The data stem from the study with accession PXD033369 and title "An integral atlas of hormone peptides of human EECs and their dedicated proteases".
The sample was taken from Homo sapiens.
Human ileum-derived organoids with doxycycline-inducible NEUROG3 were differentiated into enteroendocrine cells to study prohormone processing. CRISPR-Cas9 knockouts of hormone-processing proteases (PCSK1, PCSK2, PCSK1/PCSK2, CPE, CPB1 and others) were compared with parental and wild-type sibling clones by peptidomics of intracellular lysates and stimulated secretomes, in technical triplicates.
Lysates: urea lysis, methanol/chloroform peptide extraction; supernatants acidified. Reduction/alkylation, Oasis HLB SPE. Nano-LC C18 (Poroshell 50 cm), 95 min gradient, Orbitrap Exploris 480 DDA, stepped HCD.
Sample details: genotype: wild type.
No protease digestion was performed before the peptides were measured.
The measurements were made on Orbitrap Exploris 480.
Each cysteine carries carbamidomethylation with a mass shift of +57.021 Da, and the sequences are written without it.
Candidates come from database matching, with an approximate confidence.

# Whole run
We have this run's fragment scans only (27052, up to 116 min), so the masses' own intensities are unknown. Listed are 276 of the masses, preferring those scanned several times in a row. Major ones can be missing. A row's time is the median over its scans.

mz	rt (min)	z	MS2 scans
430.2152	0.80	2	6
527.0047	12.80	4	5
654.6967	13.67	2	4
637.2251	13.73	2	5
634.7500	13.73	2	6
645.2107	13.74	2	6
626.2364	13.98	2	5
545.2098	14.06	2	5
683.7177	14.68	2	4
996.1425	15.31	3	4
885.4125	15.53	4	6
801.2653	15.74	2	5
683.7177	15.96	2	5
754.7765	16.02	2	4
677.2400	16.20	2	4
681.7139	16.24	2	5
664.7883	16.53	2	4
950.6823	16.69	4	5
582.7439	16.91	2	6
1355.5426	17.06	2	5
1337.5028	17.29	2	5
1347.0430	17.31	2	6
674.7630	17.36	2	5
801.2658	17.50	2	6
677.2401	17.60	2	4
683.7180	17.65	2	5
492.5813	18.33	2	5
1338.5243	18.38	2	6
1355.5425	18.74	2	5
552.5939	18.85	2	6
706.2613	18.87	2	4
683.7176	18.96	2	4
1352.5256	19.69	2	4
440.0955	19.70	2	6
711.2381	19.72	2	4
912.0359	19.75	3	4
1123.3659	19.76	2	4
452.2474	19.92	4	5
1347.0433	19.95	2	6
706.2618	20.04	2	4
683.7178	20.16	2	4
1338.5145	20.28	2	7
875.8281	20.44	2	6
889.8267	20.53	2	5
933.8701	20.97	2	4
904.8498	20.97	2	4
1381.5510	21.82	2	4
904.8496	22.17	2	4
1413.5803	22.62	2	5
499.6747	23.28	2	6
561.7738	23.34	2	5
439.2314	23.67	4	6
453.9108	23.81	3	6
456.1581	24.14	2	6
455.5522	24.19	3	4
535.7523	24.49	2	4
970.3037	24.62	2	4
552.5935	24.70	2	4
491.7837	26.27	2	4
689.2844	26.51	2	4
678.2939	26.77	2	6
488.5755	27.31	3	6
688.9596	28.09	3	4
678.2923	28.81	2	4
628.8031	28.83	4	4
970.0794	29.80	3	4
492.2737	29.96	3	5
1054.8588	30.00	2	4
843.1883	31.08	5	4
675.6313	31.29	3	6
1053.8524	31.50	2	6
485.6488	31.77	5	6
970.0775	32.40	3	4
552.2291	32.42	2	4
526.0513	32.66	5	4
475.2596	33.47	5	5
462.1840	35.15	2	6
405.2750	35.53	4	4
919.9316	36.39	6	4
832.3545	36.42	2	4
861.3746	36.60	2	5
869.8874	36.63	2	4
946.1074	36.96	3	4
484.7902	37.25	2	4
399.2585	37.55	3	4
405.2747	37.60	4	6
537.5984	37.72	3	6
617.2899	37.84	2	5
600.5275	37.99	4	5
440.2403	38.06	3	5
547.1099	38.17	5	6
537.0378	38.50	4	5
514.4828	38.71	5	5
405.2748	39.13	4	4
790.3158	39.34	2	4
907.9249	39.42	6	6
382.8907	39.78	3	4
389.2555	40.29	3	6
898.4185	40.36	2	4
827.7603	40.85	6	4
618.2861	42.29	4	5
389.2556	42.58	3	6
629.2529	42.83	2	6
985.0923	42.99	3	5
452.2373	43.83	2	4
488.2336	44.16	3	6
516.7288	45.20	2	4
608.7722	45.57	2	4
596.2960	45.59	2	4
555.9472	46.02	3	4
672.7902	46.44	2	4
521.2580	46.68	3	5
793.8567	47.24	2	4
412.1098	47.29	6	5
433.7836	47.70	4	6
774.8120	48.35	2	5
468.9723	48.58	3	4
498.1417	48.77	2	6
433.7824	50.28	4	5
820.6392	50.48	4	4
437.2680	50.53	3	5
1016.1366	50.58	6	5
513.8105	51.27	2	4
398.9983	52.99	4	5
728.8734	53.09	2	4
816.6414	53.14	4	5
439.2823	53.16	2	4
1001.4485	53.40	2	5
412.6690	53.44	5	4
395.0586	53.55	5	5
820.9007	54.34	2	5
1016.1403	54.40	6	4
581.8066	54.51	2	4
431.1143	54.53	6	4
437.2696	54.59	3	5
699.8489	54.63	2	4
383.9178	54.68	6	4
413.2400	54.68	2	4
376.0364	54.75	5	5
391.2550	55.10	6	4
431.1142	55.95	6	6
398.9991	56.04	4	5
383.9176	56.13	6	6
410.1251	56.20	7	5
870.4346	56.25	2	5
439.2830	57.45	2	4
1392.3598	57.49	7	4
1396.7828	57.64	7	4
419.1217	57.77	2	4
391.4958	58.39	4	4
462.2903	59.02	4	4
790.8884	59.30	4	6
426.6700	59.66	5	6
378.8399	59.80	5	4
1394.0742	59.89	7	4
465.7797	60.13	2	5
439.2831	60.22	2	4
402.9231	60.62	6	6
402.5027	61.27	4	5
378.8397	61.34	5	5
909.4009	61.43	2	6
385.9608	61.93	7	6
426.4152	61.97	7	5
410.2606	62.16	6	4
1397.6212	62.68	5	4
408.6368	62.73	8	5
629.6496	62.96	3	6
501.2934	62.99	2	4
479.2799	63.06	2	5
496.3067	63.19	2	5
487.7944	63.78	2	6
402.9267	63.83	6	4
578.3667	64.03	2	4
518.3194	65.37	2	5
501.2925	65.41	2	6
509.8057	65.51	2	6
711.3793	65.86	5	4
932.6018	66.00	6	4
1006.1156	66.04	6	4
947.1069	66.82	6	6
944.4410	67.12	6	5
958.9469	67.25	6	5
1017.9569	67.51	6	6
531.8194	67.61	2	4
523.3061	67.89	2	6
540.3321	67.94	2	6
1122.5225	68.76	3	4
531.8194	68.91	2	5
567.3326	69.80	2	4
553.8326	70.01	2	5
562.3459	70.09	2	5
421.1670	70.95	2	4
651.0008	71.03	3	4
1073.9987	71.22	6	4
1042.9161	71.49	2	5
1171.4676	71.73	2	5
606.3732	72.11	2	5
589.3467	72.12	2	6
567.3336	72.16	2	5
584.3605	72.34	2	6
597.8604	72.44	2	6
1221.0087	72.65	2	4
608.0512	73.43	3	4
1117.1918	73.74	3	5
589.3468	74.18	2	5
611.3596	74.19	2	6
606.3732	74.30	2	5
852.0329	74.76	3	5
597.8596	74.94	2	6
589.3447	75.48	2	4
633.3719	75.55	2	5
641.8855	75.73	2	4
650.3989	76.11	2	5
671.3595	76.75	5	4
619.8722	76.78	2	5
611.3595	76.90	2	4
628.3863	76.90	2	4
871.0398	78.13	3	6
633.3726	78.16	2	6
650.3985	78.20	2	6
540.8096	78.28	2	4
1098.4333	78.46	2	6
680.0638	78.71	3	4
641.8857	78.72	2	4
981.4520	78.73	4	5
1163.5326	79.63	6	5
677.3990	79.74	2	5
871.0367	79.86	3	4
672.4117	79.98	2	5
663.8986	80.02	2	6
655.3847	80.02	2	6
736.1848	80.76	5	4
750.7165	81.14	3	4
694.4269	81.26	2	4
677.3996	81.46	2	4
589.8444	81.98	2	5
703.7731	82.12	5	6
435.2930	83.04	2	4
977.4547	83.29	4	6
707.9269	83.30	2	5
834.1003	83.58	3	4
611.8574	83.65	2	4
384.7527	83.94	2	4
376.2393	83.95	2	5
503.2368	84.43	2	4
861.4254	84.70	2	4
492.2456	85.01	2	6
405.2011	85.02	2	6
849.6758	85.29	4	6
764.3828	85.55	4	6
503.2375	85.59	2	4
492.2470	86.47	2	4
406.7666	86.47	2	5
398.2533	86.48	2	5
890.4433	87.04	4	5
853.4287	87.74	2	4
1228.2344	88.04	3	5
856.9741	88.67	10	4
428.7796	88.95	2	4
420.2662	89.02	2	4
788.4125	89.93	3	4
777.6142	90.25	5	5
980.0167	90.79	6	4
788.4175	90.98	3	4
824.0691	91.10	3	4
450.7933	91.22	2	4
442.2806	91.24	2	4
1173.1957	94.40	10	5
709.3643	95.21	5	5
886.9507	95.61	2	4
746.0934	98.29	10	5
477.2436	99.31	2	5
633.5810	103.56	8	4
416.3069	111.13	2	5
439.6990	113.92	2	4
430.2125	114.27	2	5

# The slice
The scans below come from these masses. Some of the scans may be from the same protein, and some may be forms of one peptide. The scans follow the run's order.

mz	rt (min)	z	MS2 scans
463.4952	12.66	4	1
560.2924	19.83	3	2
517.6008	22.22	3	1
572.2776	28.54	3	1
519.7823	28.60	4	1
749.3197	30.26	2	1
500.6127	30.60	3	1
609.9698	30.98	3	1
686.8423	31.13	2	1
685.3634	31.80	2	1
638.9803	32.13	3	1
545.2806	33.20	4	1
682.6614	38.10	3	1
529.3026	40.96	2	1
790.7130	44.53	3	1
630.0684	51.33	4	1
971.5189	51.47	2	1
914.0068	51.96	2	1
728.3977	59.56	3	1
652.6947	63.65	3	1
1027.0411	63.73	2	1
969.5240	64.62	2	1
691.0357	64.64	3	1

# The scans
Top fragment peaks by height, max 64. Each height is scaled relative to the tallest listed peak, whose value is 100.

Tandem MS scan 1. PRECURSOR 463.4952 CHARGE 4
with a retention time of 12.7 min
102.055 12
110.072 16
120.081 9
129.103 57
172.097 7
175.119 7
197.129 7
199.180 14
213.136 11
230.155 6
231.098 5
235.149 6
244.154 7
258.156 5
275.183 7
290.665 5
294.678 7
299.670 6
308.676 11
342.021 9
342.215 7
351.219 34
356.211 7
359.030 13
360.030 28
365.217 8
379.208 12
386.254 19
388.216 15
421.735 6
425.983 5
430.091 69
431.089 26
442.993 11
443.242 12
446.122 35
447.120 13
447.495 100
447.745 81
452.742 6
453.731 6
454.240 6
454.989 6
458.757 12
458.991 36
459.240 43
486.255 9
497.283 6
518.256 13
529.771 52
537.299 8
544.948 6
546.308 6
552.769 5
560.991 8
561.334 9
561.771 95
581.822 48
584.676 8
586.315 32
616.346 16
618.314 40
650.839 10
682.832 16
Sequence: RTKTEISEM(+15.99)NRNISR [99%]
Fragment assignments:
mz,ion
175.119,y1
453.731,y7++
518.256,y8++
561.771,y9++
618.314,y10++
682.832,y11++
258.156,b2
386.254,b3
244.154,b4++
616.346,b5
308.676,b5++
365.217,b6++
421.735,y7-CH4SO++
486.255,y8-CH4SO++
529.771,y9-CH4SO++
552.769,y9-H2O++
586.315,y10-CH4SO++
650.839,y11-CH4SO++
235.149,b4-H2O++
299.670,b5-H2O++
356.211,b6-H2O++
447.495,parent-CH4SO++++
458.991,parent-H2O++++
459.240,parent-NH3++++
102.055,imm. E
447.745,parent-CH4SO++++ isotope

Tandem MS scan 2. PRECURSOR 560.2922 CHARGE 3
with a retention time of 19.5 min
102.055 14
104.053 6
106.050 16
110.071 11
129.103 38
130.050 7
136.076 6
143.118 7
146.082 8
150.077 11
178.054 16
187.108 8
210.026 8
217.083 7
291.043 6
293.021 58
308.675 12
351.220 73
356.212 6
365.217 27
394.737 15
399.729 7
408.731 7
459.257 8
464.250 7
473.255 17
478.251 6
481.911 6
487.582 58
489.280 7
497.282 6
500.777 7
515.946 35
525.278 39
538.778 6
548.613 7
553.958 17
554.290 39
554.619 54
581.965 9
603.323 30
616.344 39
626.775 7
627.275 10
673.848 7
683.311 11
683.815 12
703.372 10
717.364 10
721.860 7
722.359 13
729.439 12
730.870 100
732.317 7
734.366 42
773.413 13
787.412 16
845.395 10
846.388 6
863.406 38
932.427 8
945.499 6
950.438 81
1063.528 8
Compared with scan 1, the neutral mass is about 172.10 Da lighter. The peaks in common include scan 1's b5, b5++ and b6++.
Sequence: RTKTEISEMNRNIS [99%]
Fragment assignments:
mz,ion
106.050,y1
489.280,y4
603.323,y5
734.366,y6
863.406,y7
950.438,y8
1063.528,y9
616.344,b5
308.675,b5++
365.217,b6++
408.731,b7++
945.499,b8
473.255,b8++
538.778,b9++
673.848,b11++
730.870,b12++
787.412,b13++
845.395,y7-H2O
846.388,y7-NH3
932.427,y8-H2O
356.212,b6-H2O++
399.729,b7-H2O++
464.250,b8-H2O++
721.860,b12-H2O++
722.359,b12-NH3++
554.290,parent-H2O+++
554.619,parent-NH3+++
217.083,internal-SE
102.055,imm. E
104.053,imm. M

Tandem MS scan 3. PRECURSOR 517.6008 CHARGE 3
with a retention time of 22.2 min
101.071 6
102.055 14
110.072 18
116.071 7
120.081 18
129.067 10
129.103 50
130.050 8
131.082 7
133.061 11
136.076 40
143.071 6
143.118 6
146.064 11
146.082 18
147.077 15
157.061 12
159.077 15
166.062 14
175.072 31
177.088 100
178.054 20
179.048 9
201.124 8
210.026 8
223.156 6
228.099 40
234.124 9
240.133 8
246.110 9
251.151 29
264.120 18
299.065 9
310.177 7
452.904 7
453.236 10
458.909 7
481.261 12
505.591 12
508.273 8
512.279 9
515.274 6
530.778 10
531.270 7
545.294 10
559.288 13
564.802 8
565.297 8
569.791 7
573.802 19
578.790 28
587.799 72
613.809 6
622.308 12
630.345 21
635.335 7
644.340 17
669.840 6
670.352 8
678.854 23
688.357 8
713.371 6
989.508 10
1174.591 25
Sequence: IHTKTTSGYAGGLSSA [90%]
Fragment assignments:
mz,ion
177.088,y2
264.120,y3
251.151,b2
989.508,b9
530.778,b10++
559.288,b11++
1174.591,b12
587.799,b12++
644.340,b13++
159.077,y2-H2O
246.110,y3-H2O
578.790,b12-H2O++
635.335,b13-H2O++
678.854,b14-H2O++
223.156,a2
101.071,internal-AG-CO
129.067,internal-AG
147.077,internal-SS-CO
157.061,internal-SS-H2O
175.072,internal-SS
201.124,internal-LS
110.072,imm. H
136.076,imm. Y

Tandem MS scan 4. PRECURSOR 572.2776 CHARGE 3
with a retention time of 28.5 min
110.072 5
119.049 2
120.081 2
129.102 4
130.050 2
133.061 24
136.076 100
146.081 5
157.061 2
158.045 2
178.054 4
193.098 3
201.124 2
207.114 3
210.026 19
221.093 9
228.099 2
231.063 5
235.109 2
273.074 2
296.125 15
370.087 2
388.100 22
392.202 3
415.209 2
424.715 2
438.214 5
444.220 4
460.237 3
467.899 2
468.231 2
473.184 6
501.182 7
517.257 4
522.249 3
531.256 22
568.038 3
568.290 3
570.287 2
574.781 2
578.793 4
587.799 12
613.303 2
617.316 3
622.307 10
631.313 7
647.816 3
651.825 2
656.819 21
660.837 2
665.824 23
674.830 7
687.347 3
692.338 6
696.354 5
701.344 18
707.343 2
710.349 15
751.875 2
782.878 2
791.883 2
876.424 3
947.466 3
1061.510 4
Sequence: HTKTTSGYAGGLSSAYGG [90%]
Fragment assignments:
mz,ion
133.061,y2
296.125,y3
876.424,b8
947.466,b9
1061.510,b11
531.256,b11++
587.799,b12++
631.313,b13++
674.830,b14++
710.349,b15++
791.883,b16++
522.249,b11-H2O++
578.793,b12-H2O++
622.307,b13-H2O++
665.824,b14-H2O++
701.344,b15-H2O++
782.878,b16-H2O++
193.098,internal-GY-CO
201.124,internal-LS
207.114,internal-YA-CO
221.093,internal-GY
235.109,internal-YA
110.072,imm. H
136.076,imm. Y

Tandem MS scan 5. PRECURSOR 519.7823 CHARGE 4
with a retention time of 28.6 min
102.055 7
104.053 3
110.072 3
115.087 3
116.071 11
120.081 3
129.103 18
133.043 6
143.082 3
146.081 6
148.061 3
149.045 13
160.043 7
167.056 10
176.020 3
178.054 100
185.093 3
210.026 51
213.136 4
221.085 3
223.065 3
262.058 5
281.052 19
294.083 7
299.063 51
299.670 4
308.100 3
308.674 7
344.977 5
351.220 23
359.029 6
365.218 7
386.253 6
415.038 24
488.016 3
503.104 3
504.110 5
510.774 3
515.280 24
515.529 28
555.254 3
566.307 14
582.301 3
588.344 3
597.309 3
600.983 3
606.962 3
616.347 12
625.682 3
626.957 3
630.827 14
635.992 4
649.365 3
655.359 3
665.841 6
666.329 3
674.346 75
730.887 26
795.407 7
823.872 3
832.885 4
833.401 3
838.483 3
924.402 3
Against scan 2, the neutral mass is about 397.25 Da heavier. Recurring here: scan 2's b5, b5++ and b6++.
Sequence: RTKTEISEMNRNISRLQ [90%]
Fragment assignments:
mz,ion
566.307,y9++
630.827,y10++
674.346,y11++
730.887,y12++
795.407,y13++
386.253,b3
616.347,b5
308.674,b5++
365.218,b6++
665.841,y11-NH3++
299.670,b5-H2O++
588.344,a5
515.280,parent-H2O++++
515.529,parent-NH3++++
102.055,imm. E
104.053,imm. M

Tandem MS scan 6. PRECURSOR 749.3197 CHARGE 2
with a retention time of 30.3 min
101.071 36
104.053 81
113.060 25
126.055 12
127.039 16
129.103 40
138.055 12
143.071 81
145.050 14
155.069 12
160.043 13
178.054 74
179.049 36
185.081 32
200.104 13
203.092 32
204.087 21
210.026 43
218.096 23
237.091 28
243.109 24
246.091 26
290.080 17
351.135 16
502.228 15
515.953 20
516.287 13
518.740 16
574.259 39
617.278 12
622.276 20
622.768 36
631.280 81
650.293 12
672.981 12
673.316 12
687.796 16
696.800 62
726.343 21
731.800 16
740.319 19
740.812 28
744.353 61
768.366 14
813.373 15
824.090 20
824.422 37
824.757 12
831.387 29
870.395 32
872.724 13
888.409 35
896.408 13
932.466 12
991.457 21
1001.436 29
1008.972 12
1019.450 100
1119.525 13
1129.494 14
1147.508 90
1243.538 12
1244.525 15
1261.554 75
Sequence: EESRLESGMQNMS [99%]
Fragment assignments:
mz,ion
237.091,y2
351.135,y3
502.228,b4
744.353,b6
831.387,b7
888.409,b8
1019.450,b9
1147.508,b10
574.259,b10++
1261.554,b11
631.280,b11++
696.800,b12++
726.343,b6-H2O
813.373,b7-H2O
870.395,b8-H2O
1001.436,b9-H2O
1129.494,b10-H2O
1243.538,b11-H2O
1244.525,b11-NH3
622.276,b11-H2O++
622.768,b11-NH3++
687.796,b12-H2O++
991.457,a9
740.319,parent-H2O++
740.812,parent-NH3++
218.096,internal-NM-CO
243.109,internal-QN
246.091,internal-NM
101.071,imm. Q
104.053,imm. M

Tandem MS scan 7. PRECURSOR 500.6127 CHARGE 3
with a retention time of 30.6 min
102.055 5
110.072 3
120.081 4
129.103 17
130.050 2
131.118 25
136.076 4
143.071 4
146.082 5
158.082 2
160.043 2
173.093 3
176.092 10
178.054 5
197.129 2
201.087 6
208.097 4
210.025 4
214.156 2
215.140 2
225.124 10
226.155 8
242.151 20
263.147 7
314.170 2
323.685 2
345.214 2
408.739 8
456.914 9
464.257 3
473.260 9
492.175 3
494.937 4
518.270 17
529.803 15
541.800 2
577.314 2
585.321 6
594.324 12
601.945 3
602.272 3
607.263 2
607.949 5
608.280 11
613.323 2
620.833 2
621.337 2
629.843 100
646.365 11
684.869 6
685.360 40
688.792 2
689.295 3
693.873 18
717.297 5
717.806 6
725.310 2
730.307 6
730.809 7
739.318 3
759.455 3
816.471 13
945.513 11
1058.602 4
Sequence: LQAEIEGLKGQRAS [99%]
Fragment assignments:
mz,ion
518.270,y5
646.365,y6
323.685,y6++
759.455,y7
816.471,y8
408.739,y8++
945.513,y9
473.260,y9++
1058.602,y10
529.803,y10++
594.324,y11++
629.843,y12++
693.873,y13++
242.151,b2
464.257,y9-H2O++
585.321,y11-H2O++
620.833,y12-H2O++
684.869,y13-H2O++
685.360,y13-NH3++
225.124,b2-NH3
214.156,a2
494.937,parent-NH3+++
173.093,internal-AE-CO
201.087,internal-AE
314.170,internal-AEI
102.055,imm. E
621.337,y12-H2O++ isotope

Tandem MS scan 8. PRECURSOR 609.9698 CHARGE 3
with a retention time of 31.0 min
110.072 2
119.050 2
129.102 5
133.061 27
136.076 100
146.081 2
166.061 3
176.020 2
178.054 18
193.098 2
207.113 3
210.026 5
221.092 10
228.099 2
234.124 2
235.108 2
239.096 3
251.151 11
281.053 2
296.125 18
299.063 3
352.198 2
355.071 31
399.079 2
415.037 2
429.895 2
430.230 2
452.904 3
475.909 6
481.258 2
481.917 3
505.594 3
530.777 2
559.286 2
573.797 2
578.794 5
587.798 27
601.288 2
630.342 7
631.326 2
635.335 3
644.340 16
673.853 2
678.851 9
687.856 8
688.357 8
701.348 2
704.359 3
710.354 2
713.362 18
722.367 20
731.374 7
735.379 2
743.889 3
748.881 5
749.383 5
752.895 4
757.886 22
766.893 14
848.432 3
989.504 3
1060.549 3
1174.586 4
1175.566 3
Compared with scan 4, this peptide measures about 113.08 Da heavier. Recurring here: that scan's y2 and y3. Shifted by that mass, divided by the ion's charge: that scan's b8 to 989.504 (b9 here), b9 to 1060.549 (b10 here), b11 to 1174.586 (b12 here), b11++ to 587.798 (b12++ here), b12++ to 644.340 (b13++ here).
Sequence: IHTKTTSGYAGGLSSAYGG [99%]
Fragment assignments:
mz,ion
133.061,y2
296.125,y3
251.151,b2
352.198,b3
989.504,b9
1060.549,b10
530.777,b10++
559.286,b11++
1174.586,b12
587.798,b12++
644.340,b13++
687.856,b14++
731.374,b15++
766.893,b16++
848.432,b17++
578.794,b12-H2O++
635.335,b13-H2O++
678.851,b14-H2O++
722.367,b15-H2O++
757.886,b16-H2O++
193.098,internal-GY-CO
207.113,internal-YA-CO
221.092,internal-GY
235.108,internal-YA
110.072,imm. H
136.076,imm. Y
688.357,b14++ isotope

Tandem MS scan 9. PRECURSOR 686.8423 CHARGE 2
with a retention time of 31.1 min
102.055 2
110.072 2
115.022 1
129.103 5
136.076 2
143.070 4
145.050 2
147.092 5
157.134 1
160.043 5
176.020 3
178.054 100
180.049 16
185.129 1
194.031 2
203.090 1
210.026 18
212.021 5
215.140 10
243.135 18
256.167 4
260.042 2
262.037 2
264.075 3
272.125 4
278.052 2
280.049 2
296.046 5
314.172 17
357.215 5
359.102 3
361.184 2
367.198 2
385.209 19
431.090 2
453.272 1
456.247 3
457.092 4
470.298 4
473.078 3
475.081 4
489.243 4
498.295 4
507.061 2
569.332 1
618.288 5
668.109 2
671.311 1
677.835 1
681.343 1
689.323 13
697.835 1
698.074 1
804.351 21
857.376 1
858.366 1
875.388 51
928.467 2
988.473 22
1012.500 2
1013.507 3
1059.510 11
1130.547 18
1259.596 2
Sequence: LEAAIADAEQRGE [99%]
Fragment assignments:
mz,ion
361.184,y3
489.243,y4
618.288,y5
689.323,y6
804.351,y7
875.388,y8
988.473,y9
1059.510,y10
1130.547,y11
1259.596,y12
243.135,b2
314.172,b3
385.209,b4
498.295,b5
569.332,b6
1012.500,b10
671.311,y6-H2O
857.376,y8-H2O
858.366,y8-NH3
367.198,b4-H2O
215.140,a2
357.215,a4
470.298,a5
677.835,parent-H2O++
157.134,internal-AI-CO
185.129,internal-AI
256.167,internal-AAI
272.125,internal-EAA
102.055,imm. E

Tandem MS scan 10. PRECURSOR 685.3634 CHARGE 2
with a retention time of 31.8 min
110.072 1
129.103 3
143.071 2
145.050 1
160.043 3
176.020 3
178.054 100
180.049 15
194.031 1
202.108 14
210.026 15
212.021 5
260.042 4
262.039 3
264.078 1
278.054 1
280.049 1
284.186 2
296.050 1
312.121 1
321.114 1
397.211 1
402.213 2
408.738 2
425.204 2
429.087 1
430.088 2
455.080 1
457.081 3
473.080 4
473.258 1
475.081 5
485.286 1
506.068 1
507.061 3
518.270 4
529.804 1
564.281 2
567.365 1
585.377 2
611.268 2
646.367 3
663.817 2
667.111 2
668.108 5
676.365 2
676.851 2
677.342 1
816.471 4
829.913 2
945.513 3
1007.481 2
Compared with scan 7, the neutral mass is about 130.10 Da lighter. The peaks in common include that scan's y5, y6, y8, y8++, y9, y9++ and y10++.
Sequence: (-17.03)-QAEIEGLKGQRAS [90%]
Fragment assignments:
mz,ion
518.270,y5
646.367,y6
816.471,y8
408.738,y8++
945.513,y9
473.258,y9++
529.804,y10++
312.121,b3
425.204,b4
611.268,b6
397.211,a4
676.851,parent-NH3++

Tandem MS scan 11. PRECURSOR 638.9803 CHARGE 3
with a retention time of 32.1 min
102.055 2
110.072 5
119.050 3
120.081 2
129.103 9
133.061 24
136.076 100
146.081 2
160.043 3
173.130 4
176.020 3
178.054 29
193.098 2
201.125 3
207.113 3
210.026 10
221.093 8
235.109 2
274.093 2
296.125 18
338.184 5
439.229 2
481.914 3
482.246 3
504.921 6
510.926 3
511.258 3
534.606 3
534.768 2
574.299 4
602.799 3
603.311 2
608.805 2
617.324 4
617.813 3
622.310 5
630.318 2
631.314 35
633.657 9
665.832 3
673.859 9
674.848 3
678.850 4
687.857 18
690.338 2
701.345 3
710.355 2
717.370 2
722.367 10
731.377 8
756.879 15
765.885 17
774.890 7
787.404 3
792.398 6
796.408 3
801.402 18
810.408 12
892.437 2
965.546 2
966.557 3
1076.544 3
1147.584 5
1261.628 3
Against scan 8, the neutral mass is about 87.03 Da heavier. The peaks in common include scan 8's y2 and y3. Moved by the same mass, divided by the ion's charge: scan 8's b2 to 338.184 (b3 here), b3 to 439.229 (b4 here), b9 to 1076.544 (b10 here), b10 to 1147.584 (b11 here), b10++ to 574.299 (b11++ here).
Sequence: SIHTKTTSGYAGGLSSAYGG [99%]
Fragment assignments:
mz,ion
133.061,y2
296.125,y3
201.125,b2
338.184,b3
439.229,b4
1076.544,b10
1147.584,b11
574.299,b11++
602.799,b12++
1261.628,b13
631.314,b13++
687.857,b14++
731.377,b15++
774.890,b16++
810.408,b17++
622.310,b13-H2O++
678.850,b14-H2O++
722.367,b15-H2O++
765.885,b16-H2O++
801.402,b17-H2O++
173.130,a2
193.098,internal-GY-CO
207.113,internal-YA-CO
221.093,internal-GY
235.109,internal-YA
110.072,imm. H
136.076,imm. Y

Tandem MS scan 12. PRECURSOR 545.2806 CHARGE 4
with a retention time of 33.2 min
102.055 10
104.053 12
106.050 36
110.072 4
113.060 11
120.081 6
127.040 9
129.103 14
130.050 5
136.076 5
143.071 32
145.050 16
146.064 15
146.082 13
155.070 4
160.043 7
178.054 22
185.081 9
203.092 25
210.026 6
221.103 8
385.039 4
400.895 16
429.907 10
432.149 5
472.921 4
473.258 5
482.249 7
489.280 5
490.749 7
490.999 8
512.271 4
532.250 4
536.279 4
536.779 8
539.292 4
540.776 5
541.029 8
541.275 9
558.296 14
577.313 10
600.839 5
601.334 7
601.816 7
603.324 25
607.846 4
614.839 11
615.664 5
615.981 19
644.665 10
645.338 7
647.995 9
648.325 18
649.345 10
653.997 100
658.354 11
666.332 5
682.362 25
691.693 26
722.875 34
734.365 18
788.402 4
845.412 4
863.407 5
Relative to scan 2, this peptide measures about 499.24 Da heavier. Shared peaks include that scan's y1, y4, y5, y6 and y7. Shifted by that mass, divided by the ion's charge: scan 2's b5++ to 558.296 (b9++ here), b6++ to 614.839 (b10++ here), b7++ to 658.354 (b11++ here), b8++ to 722.875 (b12++ here), b9++ to 788.402 (b13++ here).
Sequence: DDLRRTKTEISEMNRNIS [99%]
Fragment assignments:
mz,ion
106.050,y1
489.280,y4
603.324,y5
734.365,y6
863.407,y7
558.296,b9++
614.839,b10++
658.354,b11++
722.875,b12++
482.249,b12+++
788.402,b13++
845.412,b14++
615.981,b15+++
653.997,b16+++
691.693,b17+++
649.345,b11-H2O++
540.776,parent-H2O++++
541.029,parent-NH3++++
102.055,imm. E
104.053,imm. M
541.275,parent-NH3++++ isotope

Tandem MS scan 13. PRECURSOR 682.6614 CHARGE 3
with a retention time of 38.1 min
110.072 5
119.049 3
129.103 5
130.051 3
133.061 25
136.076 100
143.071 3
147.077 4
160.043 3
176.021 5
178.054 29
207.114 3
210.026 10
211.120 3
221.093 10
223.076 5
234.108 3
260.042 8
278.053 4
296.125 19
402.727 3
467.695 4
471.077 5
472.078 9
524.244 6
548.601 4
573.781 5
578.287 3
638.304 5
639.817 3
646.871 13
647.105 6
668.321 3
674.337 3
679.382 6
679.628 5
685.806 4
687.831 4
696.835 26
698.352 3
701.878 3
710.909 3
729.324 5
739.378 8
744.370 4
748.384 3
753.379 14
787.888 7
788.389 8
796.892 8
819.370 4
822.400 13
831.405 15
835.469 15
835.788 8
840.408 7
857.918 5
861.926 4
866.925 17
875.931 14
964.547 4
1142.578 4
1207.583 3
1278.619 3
Relative to scan 11, this peptide measures about 131.04 Da heavier. Recurring here: that scan's y2 and y3. Moved by the same mass, divided by the ion's charge: scan 11's b10 to 1207.583 (b11 here), b11 to 1278.619 (b12 here), b11++ to 639.817 (b12++ here), b12++ to 668.321 (b13++ here), b13++ to 696.835 (b14++ here).
Sequence: MSIHTKTTSGYAGGLSSAYGG [99%]
Fragment assignments:
mz,ion
133.061,y2
296.125,y3
857.918,y18++
1207.583,b11
1278.619,b12
639.817,b12++
668.321,b13++
696.835,b14++
753.379,b15++
796.892,b16++
840.408,b17++
875.931,b18++
687.831,b14-H2O++
744.370,b15-H2O++
787.888,b16-H2O++
788.389,b16-NH3++
831.405,b17-H2O++
866.925,b18-H2O++
221.093,internal-GY
110.072,imm. H
136.076,imm. Y

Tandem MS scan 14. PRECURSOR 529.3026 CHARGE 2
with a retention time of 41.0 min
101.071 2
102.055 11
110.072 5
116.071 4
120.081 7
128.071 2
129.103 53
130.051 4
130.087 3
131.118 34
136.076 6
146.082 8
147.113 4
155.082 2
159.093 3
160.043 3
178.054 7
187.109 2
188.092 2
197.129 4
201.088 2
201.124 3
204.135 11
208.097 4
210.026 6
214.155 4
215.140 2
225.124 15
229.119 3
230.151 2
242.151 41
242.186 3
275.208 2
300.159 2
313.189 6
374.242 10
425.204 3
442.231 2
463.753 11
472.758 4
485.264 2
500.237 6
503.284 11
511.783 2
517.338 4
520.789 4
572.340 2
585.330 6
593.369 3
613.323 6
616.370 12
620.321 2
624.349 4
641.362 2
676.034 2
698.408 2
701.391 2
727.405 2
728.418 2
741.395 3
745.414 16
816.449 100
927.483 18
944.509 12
Against scan 7, the neutral mass is about 442.23 Da lighter. Shared peaks include scan 7's b2. Shifted by that mass, divided by the ion's charge: scan 7's y6 to 204.135 (y2 here), y8 to 374.242 (y4 here), y9 to 503.284 (y5 here), y10 to 616.370 (y6 here), y13++ to 472.758 (y9++ here).
Sequence: LQAEIEGLKG [99%]
Fragment assignments:
mz,ion
204.135,y2
374.242,y4
503.284,y5
616.370,y6
745.414,y7
816.449,y8
944.509,y9
472.758,y9++
242.151,b2
313.189,b3
442.231,b4
187.109,y2-NH3
727.405,y7-H2O
927.483,y9-NH3
463.753,y9-H2O++
225.124,b2-NH3
425.204,b4-NH3
214.155,a2
520.789,parent-NH3++
201.088,internal-AE
242.186,internal-LK
300.159,internal-IEG
101.071,imm. Q
102.055,imm. E

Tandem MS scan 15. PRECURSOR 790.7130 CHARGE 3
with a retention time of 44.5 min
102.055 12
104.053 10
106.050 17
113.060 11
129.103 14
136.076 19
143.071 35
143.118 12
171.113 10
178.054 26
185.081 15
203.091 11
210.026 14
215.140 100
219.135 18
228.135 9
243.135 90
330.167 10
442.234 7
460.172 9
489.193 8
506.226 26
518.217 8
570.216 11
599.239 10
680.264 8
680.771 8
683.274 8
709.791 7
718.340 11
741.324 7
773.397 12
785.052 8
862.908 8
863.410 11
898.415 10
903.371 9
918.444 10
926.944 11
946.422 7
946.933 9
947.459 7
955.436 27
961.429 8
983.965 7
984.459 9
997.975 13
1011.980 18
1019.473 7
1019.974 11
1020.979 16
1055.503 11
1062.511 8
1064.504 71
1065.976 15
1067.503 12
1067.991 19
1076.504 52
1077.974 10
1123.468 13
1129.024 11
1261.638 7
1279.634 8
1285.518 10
Sequence: LESGMQNMSIHTKTTSGYAGGLS [90%]
Fragment assignments:
mz,ion
106.050,y1
219.135,y2
1279.634,y13
862.908,y17++
926.944,y18++
1020.979,y20++
1064.504,y21++
1129.024,y22++
243.135,b2
330.167,b3
983.965,b18++
1019.473,b19++
1076.504,b21++
1261.638,y13-H2O
918.444,y18-NH3++
1011.980,y20-H2O++
1055.503,y21-H2O++
1067.503,b21-H2O++
1067.991,b21-NH3++
215.140,a2
143.118,internal-GL-CO
171.113,internal-GL
228.135,internal-GGL
102.055,imm. E
104.053,imm. M
136.076,imm. Y
863.410,y17++ isotope
984.459,b18++ isotope
1019.974,b19++ isotope

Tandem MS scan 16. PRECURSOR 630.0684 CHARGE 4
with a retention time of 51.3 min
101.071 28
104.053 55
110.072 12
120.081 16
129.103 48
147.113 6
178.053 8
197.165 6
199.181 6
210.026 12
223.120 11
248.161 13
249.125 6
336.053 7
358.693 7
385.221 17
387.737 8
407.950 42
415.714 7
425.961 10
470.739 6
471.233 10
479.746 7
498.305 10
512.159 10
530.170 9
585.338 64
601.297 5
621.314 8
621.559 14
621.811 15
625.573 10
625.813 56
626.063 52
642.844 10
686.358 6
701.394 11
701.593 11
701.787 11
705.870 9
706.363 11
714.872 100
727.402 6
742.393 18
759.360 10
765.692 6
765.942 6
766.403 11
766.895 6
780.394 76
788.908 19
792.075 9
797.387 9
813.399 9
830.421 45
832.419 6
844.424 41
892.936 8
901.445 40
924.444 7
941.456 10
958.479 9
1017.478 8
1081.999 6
Sequence: KLLEGEESRLESGMQNMSIHTK [99%]
Fragment assignments:
mz,ion
147.113,y1
248.161,y2
385.221,y3
498.305,y4
585.338,y5
358.693,y6++
830.421,y7
415.714,y7++
958.479,y8
479.746,y8++
924.444,y16++
1017.478,y18++
1081.999,y19++
759.360,y20+++
642.844,b11++
686.358,b12++
714.872,b13++
780.394,b14++
844.424,b15++
901.445,b16++
601.297,b16+++
129.103,y1-H2O
813.399,y7-NH3
941.456,y8-NH3
470.739,y8-H2O++
471.233,y8-NH3++
705.870,b13-H2O++
706.363,b13-NH3++
892.936,b16-NH3++
625.813,parent-NH3++++
101.071,imm. Q
104.053,imm. M
110.072,imm. H
626.063,parent-NH3++++ isotope

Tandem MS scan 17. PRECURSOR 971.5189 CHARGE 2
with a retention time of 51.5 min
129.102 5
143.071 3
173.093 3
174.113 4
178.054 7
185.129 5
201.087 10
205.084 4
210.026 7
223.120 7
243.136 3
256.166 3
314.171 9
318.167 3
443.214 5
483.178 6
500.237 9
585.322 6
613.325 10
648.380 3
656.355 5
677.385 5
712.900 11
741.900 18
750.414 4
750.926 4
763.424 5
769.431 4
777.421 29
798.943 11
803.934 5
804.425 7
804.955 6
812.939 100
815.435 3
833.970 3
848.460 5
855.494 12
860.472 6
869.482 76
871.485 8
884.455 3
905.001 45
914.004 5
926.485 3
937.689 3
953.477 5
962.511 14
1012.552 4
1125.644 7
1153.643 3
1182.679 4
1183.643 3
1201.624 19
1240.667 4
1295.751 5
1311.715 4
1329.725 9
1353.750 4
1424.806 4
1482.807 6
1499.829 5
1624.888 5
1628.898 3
Sequence: AEIEGLKGQRASLEAAIAD [99%]
Fragment assignments:
mz,ion
205.084,y2
318.167,y3
1201.624,y12
1329.725,y13
1499.829,y15
750.414,y15++
871.485,y17++
201.087,b2
314.171,b3
443.214,b4
500.237,b5
613.325,b6
926.485,b9
1153.643,b11
1240.667,b12
1353.750,b13
677.385,b13++
1482.807,b14
741.900,b14++
777.421,b15++
1624.888,b16
812.939,b16++
869.482,b17++
905.001,b18++
1311.715,y13-H2O
656.355,y13-H2O++
1424.806,y14-H2O
712.900,y14-H2O++
803.934,b16-H2O++
804.425,b16-NH3++
860.472,b17-H2O++
173.093,a2
1125.644,a11
962.511,parent-H2O++
185.129,internal-AI
243.136,internal-EI
256.166,internal-AAI

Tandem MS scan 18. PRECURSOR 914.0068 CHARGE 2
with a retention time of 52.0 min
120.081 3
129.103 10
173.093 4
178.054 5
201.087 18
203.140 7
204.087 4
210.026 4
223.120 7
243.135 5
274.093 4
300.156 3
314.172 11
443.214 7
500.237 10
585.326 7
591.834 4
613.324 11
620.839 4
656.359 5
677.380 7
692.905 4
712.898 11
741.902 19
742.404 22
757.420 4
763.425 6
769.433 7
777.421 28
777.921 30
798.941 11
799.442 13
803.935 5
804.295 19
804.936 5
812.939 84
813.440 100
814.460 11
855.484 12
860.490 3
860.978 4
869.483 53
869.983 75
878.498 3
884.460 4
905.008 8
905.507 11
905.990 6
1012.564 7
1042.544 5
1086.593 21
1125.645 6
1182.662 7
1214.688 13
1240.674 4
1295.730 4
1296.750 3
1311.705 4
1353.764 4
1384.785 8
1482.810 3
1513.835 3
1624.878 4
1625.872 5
Relative to scan 17, the neutral mass is about 115.02 Da lighter. The peaks in common include that scan's b13, b13++, b14, b14++, b15++, b16, b16++ and b17++. Shifted by that mass, divided by the ion's charge: that scan's y3 to 203.140 (y2 here), y12 to 1086.593 (y11 here), y13 to 1214.688 (y12 here), y15 to 1384.785 (y14 here), y15++ to 692.905 (y14++ here).
Sequence: AEIEGLKGQRASLEAAIA [99%]
Fragment assignments:
mz,ion
203.140,y2
1086.593,y11
1214.688,y12
1384.785,y14
692.905,y14++
1513.835,y15
757.420,y15++
878.498,y17++
201.087,b2
314.172,b3
443.214,b4
500.237,b5
613.324,b6
1240.674,b12
620.839,b12++
1353.764,b13
677.380,b13++
1482.810,b14
741.902,b14++
777.421,b15++
1624.878,b16
812.939,b16++
869.483,b17++
656.359,y7-H2O
869.983,y17-NH3++
803.935,b16-H2O++
860.978,b17-NH3++
173.093,a2
585.326,a6
905.008,parent-H2O++
243.135,internal-EI
300.156,internal-IEG
742.404,b14++ isotope
777.921,b15++ isotope
813.440,b16++ isotope
905.507,parent-H2O++ isotope
1625.872,b16 isotope

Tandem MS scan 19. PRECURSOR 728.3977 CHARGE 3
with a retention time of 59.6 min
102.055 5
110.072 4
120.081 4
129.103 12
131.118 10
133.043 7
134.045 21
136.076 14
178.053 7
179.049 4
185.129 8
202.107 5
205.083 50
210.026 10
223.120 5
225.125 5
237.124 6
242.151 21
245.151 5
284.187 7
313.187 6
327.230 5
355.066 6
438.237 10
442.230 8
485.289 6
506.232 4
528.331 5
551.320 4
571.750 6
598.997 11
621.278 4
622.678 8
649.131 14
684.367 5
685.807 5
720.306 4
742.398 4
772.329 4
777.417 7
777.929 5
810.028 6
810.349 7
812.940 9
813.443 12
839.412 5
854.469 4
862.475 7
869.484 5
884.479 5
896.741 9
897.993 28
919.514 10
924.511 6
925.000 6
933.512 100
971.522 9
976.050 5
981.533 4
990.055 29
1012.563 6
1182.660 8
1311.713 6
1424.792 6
Compared with scan 17, this peptide measures about 241.15 Da heavier. The peaks in common include scan 17's y2. Shifted by that mass, divided by the ion's charge: that scan's b2 to 442.230 (b4 here), b6 to 854.469 (b8 here), b14++ to 862.475 (b16++ here), b15++ to 897.993 (b17++ here), b16++ to 933.512 (b18++ here).
Sequence: LQAEIEGLKGQRASLEAAIAD [99%]
Fragment assignments:
mz,ion
134.045,y1
205.083,y2
971.522,y19++
242.151,b2
313.187,b3
442.230,b4
854.469,b8
862.475,b16++
897.993,b17++
933.512,b18++
990.055,b19++
1311.713,y13-H2O
1424.792,y14-H2O
225.125,b2-NH3
924.511,b18-H2O++
925.000,b18-NH3++
981.533,b19-NH3++
185.129,internal-AI
102.055,imm. E

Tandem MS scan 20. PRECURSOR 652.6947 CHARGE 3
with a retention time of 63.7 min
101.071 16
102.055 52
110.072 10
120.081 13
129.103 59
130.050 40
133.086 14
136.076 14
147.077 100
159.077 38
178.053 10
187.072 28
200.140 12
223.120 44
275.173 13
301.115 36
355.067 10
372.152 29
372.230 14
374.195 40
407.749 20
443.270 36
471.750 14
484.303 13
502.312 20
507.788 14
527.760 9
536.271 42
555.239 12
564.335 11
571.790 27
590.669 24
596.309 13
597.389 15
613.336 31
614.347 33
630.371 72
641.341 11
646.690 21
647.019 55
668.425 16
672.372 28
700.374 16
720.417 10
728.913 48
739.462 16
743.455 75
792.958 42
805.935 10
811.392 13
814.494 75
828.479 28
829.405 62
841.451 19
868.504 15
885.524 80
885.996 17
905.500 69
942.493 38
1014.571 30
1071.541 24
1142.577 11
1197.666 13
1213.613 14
Sequence: DANAKLSELEAALQRAKQ [90%]
Fragment assignments:
mz,ion
147.077,y1
275.173,y2
502.312,y4
630.371,y5
743.455,y6
372.230,y6++
814.494,y7
407.749,y7++
885.524,y8
443.270,y8++
1014.571,y9
507.788,y9++
564.335,y10++
672.372,y12++
728.913,y13++
792.958,y14++
828.479,y15++
590.669,y16+++
614.347,y17+++
187.072,b2
301.115,b3
372.152,b4
613.336,b6
829.405,b8
942.493,b9
471.750,b9++
1071.541,b10
536.271,b10++
1142.577,b11
571.790,b11++
1213.613,b12
805.935,b15++
841.451,b16++
905.500,b17++
130.050,y1-NH3
484.303,y4-H2O
868.504,y8-NH3
596.309,b6-NH3
811.392,b8-H2O
527.760,b10-NH3++
159.077,a2
646.690,parent-H2O+++
647.019,parent-NH3+++
200.140,internal-AK
101.071,imm. Q
102.055,imm. E

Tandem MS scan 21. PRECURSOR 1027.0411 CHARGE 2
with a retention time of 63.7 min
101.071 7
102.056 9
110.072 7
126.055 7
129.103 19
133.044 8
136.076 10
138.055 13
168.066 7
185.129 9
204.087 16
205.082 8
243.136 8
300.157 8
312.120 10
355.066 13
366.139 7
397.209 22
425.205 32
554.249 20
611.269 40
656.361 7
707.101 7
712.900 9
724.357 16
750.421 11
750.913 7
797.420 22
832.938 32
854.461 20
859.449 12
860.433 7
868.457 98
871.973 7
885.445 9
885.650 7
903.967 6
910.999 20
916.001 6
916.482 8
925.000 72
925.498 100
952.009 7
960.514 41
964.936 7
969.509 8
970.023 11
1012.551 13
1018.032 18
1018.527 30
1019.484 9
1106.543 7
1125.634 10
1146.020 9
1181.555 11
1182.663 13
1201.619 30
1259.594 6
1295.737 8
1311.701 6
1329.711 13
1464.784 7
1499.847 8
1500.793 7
Compared with scan 10, the neutral mass is about 683.36 Da heavier. Shared peaks include scan 10's b3, b4 and b6. Shifted by that mass, divided by the ion's charge: scan 10's y5 to 1201.619 (y12 here), y6 to 1329.711 (y13 here), y8++ to 750.421 (y15++ here).
Sequence: (-17.03)-QAEIEGLKGQRASLEAAIAD [99%]
Fragment assignments:
mz,ion
205.082,y2
860.433,y9
1201.619,y12
1329.711,y13
750.421,y15++
312.120,b3
425.205,b4
554.249,b5
611.269,b6
724.357,b7
1464.784,b14
797.420,b15++
832.938,b16++
868.457,b17++
925.000,b18++
960.514,b19++
300.157,y3-H2O
1311.701,y13-H2O
656.361,y13-H2O++
712.900,y14-H2O++
859.449,b17-H2O++
916.001,b18-H2O++
916.482,b18-NH3++
952.009,b19-NH3++
397.209,a4
1018.032,parent-H2O++
1018.527,parent-NH3++
185.129,internal-AI
243.136,internal-EI
101.071,imm. Q
102.056,imm. E
925.498,b18++ isotope

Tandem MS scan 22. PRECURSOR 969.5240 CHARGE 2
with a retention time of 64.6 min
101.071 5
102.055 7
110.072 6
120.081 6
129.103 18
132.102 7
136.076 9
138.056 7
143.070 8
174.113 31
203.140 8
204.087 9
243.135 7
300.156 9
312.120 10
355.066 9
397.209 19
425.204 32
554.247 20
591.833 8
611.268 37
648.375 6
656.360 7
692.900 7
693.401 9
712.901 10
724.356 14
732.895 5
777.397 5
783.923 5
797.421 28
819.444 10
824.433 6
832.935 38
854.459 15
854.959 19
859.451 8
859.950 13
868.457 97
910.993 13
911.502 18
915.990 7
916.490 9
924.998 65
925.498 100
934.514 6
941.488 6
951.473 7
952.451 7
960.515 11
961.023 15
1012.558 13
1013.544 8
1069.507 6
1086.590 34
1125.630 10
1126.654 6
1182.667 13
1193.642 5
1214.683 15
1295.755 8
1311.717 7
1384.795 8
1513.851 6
Against scan 21, the neutral mass is about 115.03 Da lighter. Shared peaks include that scan's b4, b5, b6, b7, b15++, b16++, b17++ and b18++. Moved by the same mass, divided by the ion's charge: that scan's y12 to 1086.590 (y11 here), y13 to 1214.683 (y12 here), y15++ to 692.900 (y14++ here).
Sequence: (-17.03)-QAEIEGLKGQRASLEAAIA [99%]
Fragment assignments:
mz,ion
203.140,y2
1086.590,y11
1214.683,y12
1384.795,y14
692.900,y14++
1513.851,y15
312.120,b3
425.204,b4
554.247,b5
611.268,b6
724.356,b7
1193.642,b11
732.895,b14++
797.421,b15++
832.935,b16++
868.457,b17++
924.998,b18++
656.360,y7-H2O
859.451,b17-H2O++
859.950,b17-NH3++
915.990,b18-H2O++
916.490,b18-NH3++
397.209,a4
960.515,parent-H2O++
243.135,internal-EI
300.156,internal-IEG
101.071,imm. Q
102.055,imm. E
693.401,y14++ isotope
925.498,b18++ isotope
961.023,parent-H2O++ isotope

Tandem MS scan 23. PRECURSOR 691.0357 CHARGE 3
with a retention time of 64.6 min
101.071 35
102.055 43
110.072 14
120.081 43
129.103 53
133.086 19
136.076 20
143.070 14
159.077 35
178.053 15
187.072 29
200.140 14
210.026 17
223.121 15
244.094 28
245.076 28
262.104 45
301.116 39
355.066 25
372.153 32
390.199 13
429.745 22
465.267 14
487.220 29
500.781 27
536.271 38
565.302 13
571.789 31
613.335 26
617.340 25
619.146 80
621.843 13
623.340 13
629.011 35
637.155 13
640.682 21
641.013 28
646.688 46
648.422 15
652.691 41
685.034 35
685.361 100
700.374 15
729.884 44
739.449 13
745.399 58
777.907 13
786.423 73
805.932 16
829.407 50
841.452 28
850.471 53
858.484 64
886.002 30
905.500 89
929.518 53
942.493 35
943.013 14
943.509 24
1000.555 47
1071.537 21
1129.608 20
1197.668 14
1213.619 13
Relative to scan 20, this peptide measures about 115.02 Da heavier. The peaks in common include scan 20's b9, b10, b10++, b11++, b12, b15++, b16++ and b17++. Moved by the same mass: scan 20's y1 to 262.104 (y2 here), y2 to 390.199 (y3 here), y4 to 617.340 (y5 here), y5 to 745.399 (y6 here), y6 to 858.484 (y7 here).
Sequence: DANAKLSELEAALQRAKQD [99%]
Fragment assignments:
mz,ion
262.104,y2
390.199,y3
617.340,y5
745.399,y6
858.484,y7
429.745,y7++
929.518,y8
465.267,y8++
1000.555,y9
500.781,y9++
1129.608,y10
565.302,y10++
621.843,y11++
729.884,y13++
786.423,y14++
850.471,y15++
886.002,y16++
943.013,y17++
629.011,y17+++
652.691,y18+++
187.072,b2
301.116,b3
372.153,b4
613.335,b6
700.374,b7
829.407,b8
942.493,b9
1071.537,b10
536.271,b10++
571.789,b11++
1213.619,b12
805.932,b15++
841.452,b16++
905.500,b17++
244.094,y2-H2O
245.076,y2-NH3
777.907,y14-NH3++
159.077,a2
685.034,parent-H2O+++
685.361,parent-NH3+++
200.140,internal-AK
101.071,imm. Q
102.055,imm. E
943.509,y17++ isotope

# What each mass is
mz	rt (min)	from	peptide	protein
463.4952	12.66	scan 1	RTKTEISEM(+15.99)NRNISR	KRT8 (or a close relative)
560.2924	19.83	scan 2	RTKTEISEMNRNIS	KRT8 (or a close relative)
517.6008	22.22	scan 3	IHTKTTSGYAGGLSSA	KRT8 (or a close relative)
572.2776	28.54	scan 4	HTKTTSGYAGGLSSAYGG	KRT8 (or a close relative)
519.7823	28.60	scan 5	RTKTEISEMNRNISRLQ	KRT8 (or a close relative)
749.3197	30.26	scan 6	EESRLESGMQNMS	KRT8 (or a close relative)
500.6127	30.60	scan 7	LQAEIEGLKGQRAS	KRT8 (or a close relative)
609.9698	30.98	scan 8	IHTKTTSGYAGGLSSAYGG	KRT8 (or a close relative)
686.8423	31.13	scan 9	LEAAIADAEQRGE	KRT8 (or a close relative)
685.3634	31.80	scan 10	(-17.03)-QAEIEGLKGQRAS	KRT8 (or a close relative)
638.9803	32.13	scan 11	SIHTKTTSGYAGGLSSAYGG	KRT8 (or a close relative)
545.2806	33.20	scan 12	DDLRRTKTEISEMNRNIS	KRT8 (or a close relative)
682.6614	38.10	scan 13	MSIHTKTTSGYAGGLSSAYGG	KRT8 (or a close relative)
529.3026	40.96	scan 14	LQAEIEGLKG	KRT8 (or a close relative)
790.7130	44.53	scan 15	LESGMQNMSIHTKTTSGYAGGLS	KRT8 (or a close relative)
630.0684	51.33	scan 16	KLLEGEESRLESGMQNMSIHTK	KRT8 (or a close relative)
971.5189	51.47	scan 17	AEIEGLKGQRASLEAAIAD	KRT8 (or a close relative)
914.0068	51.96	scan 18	AEIEGLKGQRASLEAAIA	KRT8 (or a close relative)
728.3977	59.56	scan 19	LQAEIEGLKGQRASLEAAIAD	KRT8 (or a close relative)
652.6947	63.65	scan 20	DANAKLSELEAALQRAKQ	KRT8 (or a close relative)
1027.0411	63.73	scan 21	(-17.03)-QAEIEGLKGQRASLEAAIAD	KRT8 (or a close relative)
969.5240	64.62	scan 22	(-17.03)-QAEIEGLKGQRASLEAAIA	KRT8 (or a close relative)
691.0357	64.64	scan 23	DANAKLSELEAALQRAKQD	KRT8 (or a close relative)

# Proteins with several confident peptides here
- Scans 1, 2, 3, 4, 5, 6, 7, 8, 9, 10, 11, 12, 13, 14, 15, 16, 17, 18, 19, 20, 21, 22 and 23: 23 peptides of Keratin, type II cytoskeletal 8 (KRT8, P05787). These scans cover residues 298-343, 348-366 and 393-429 of its 483 residues.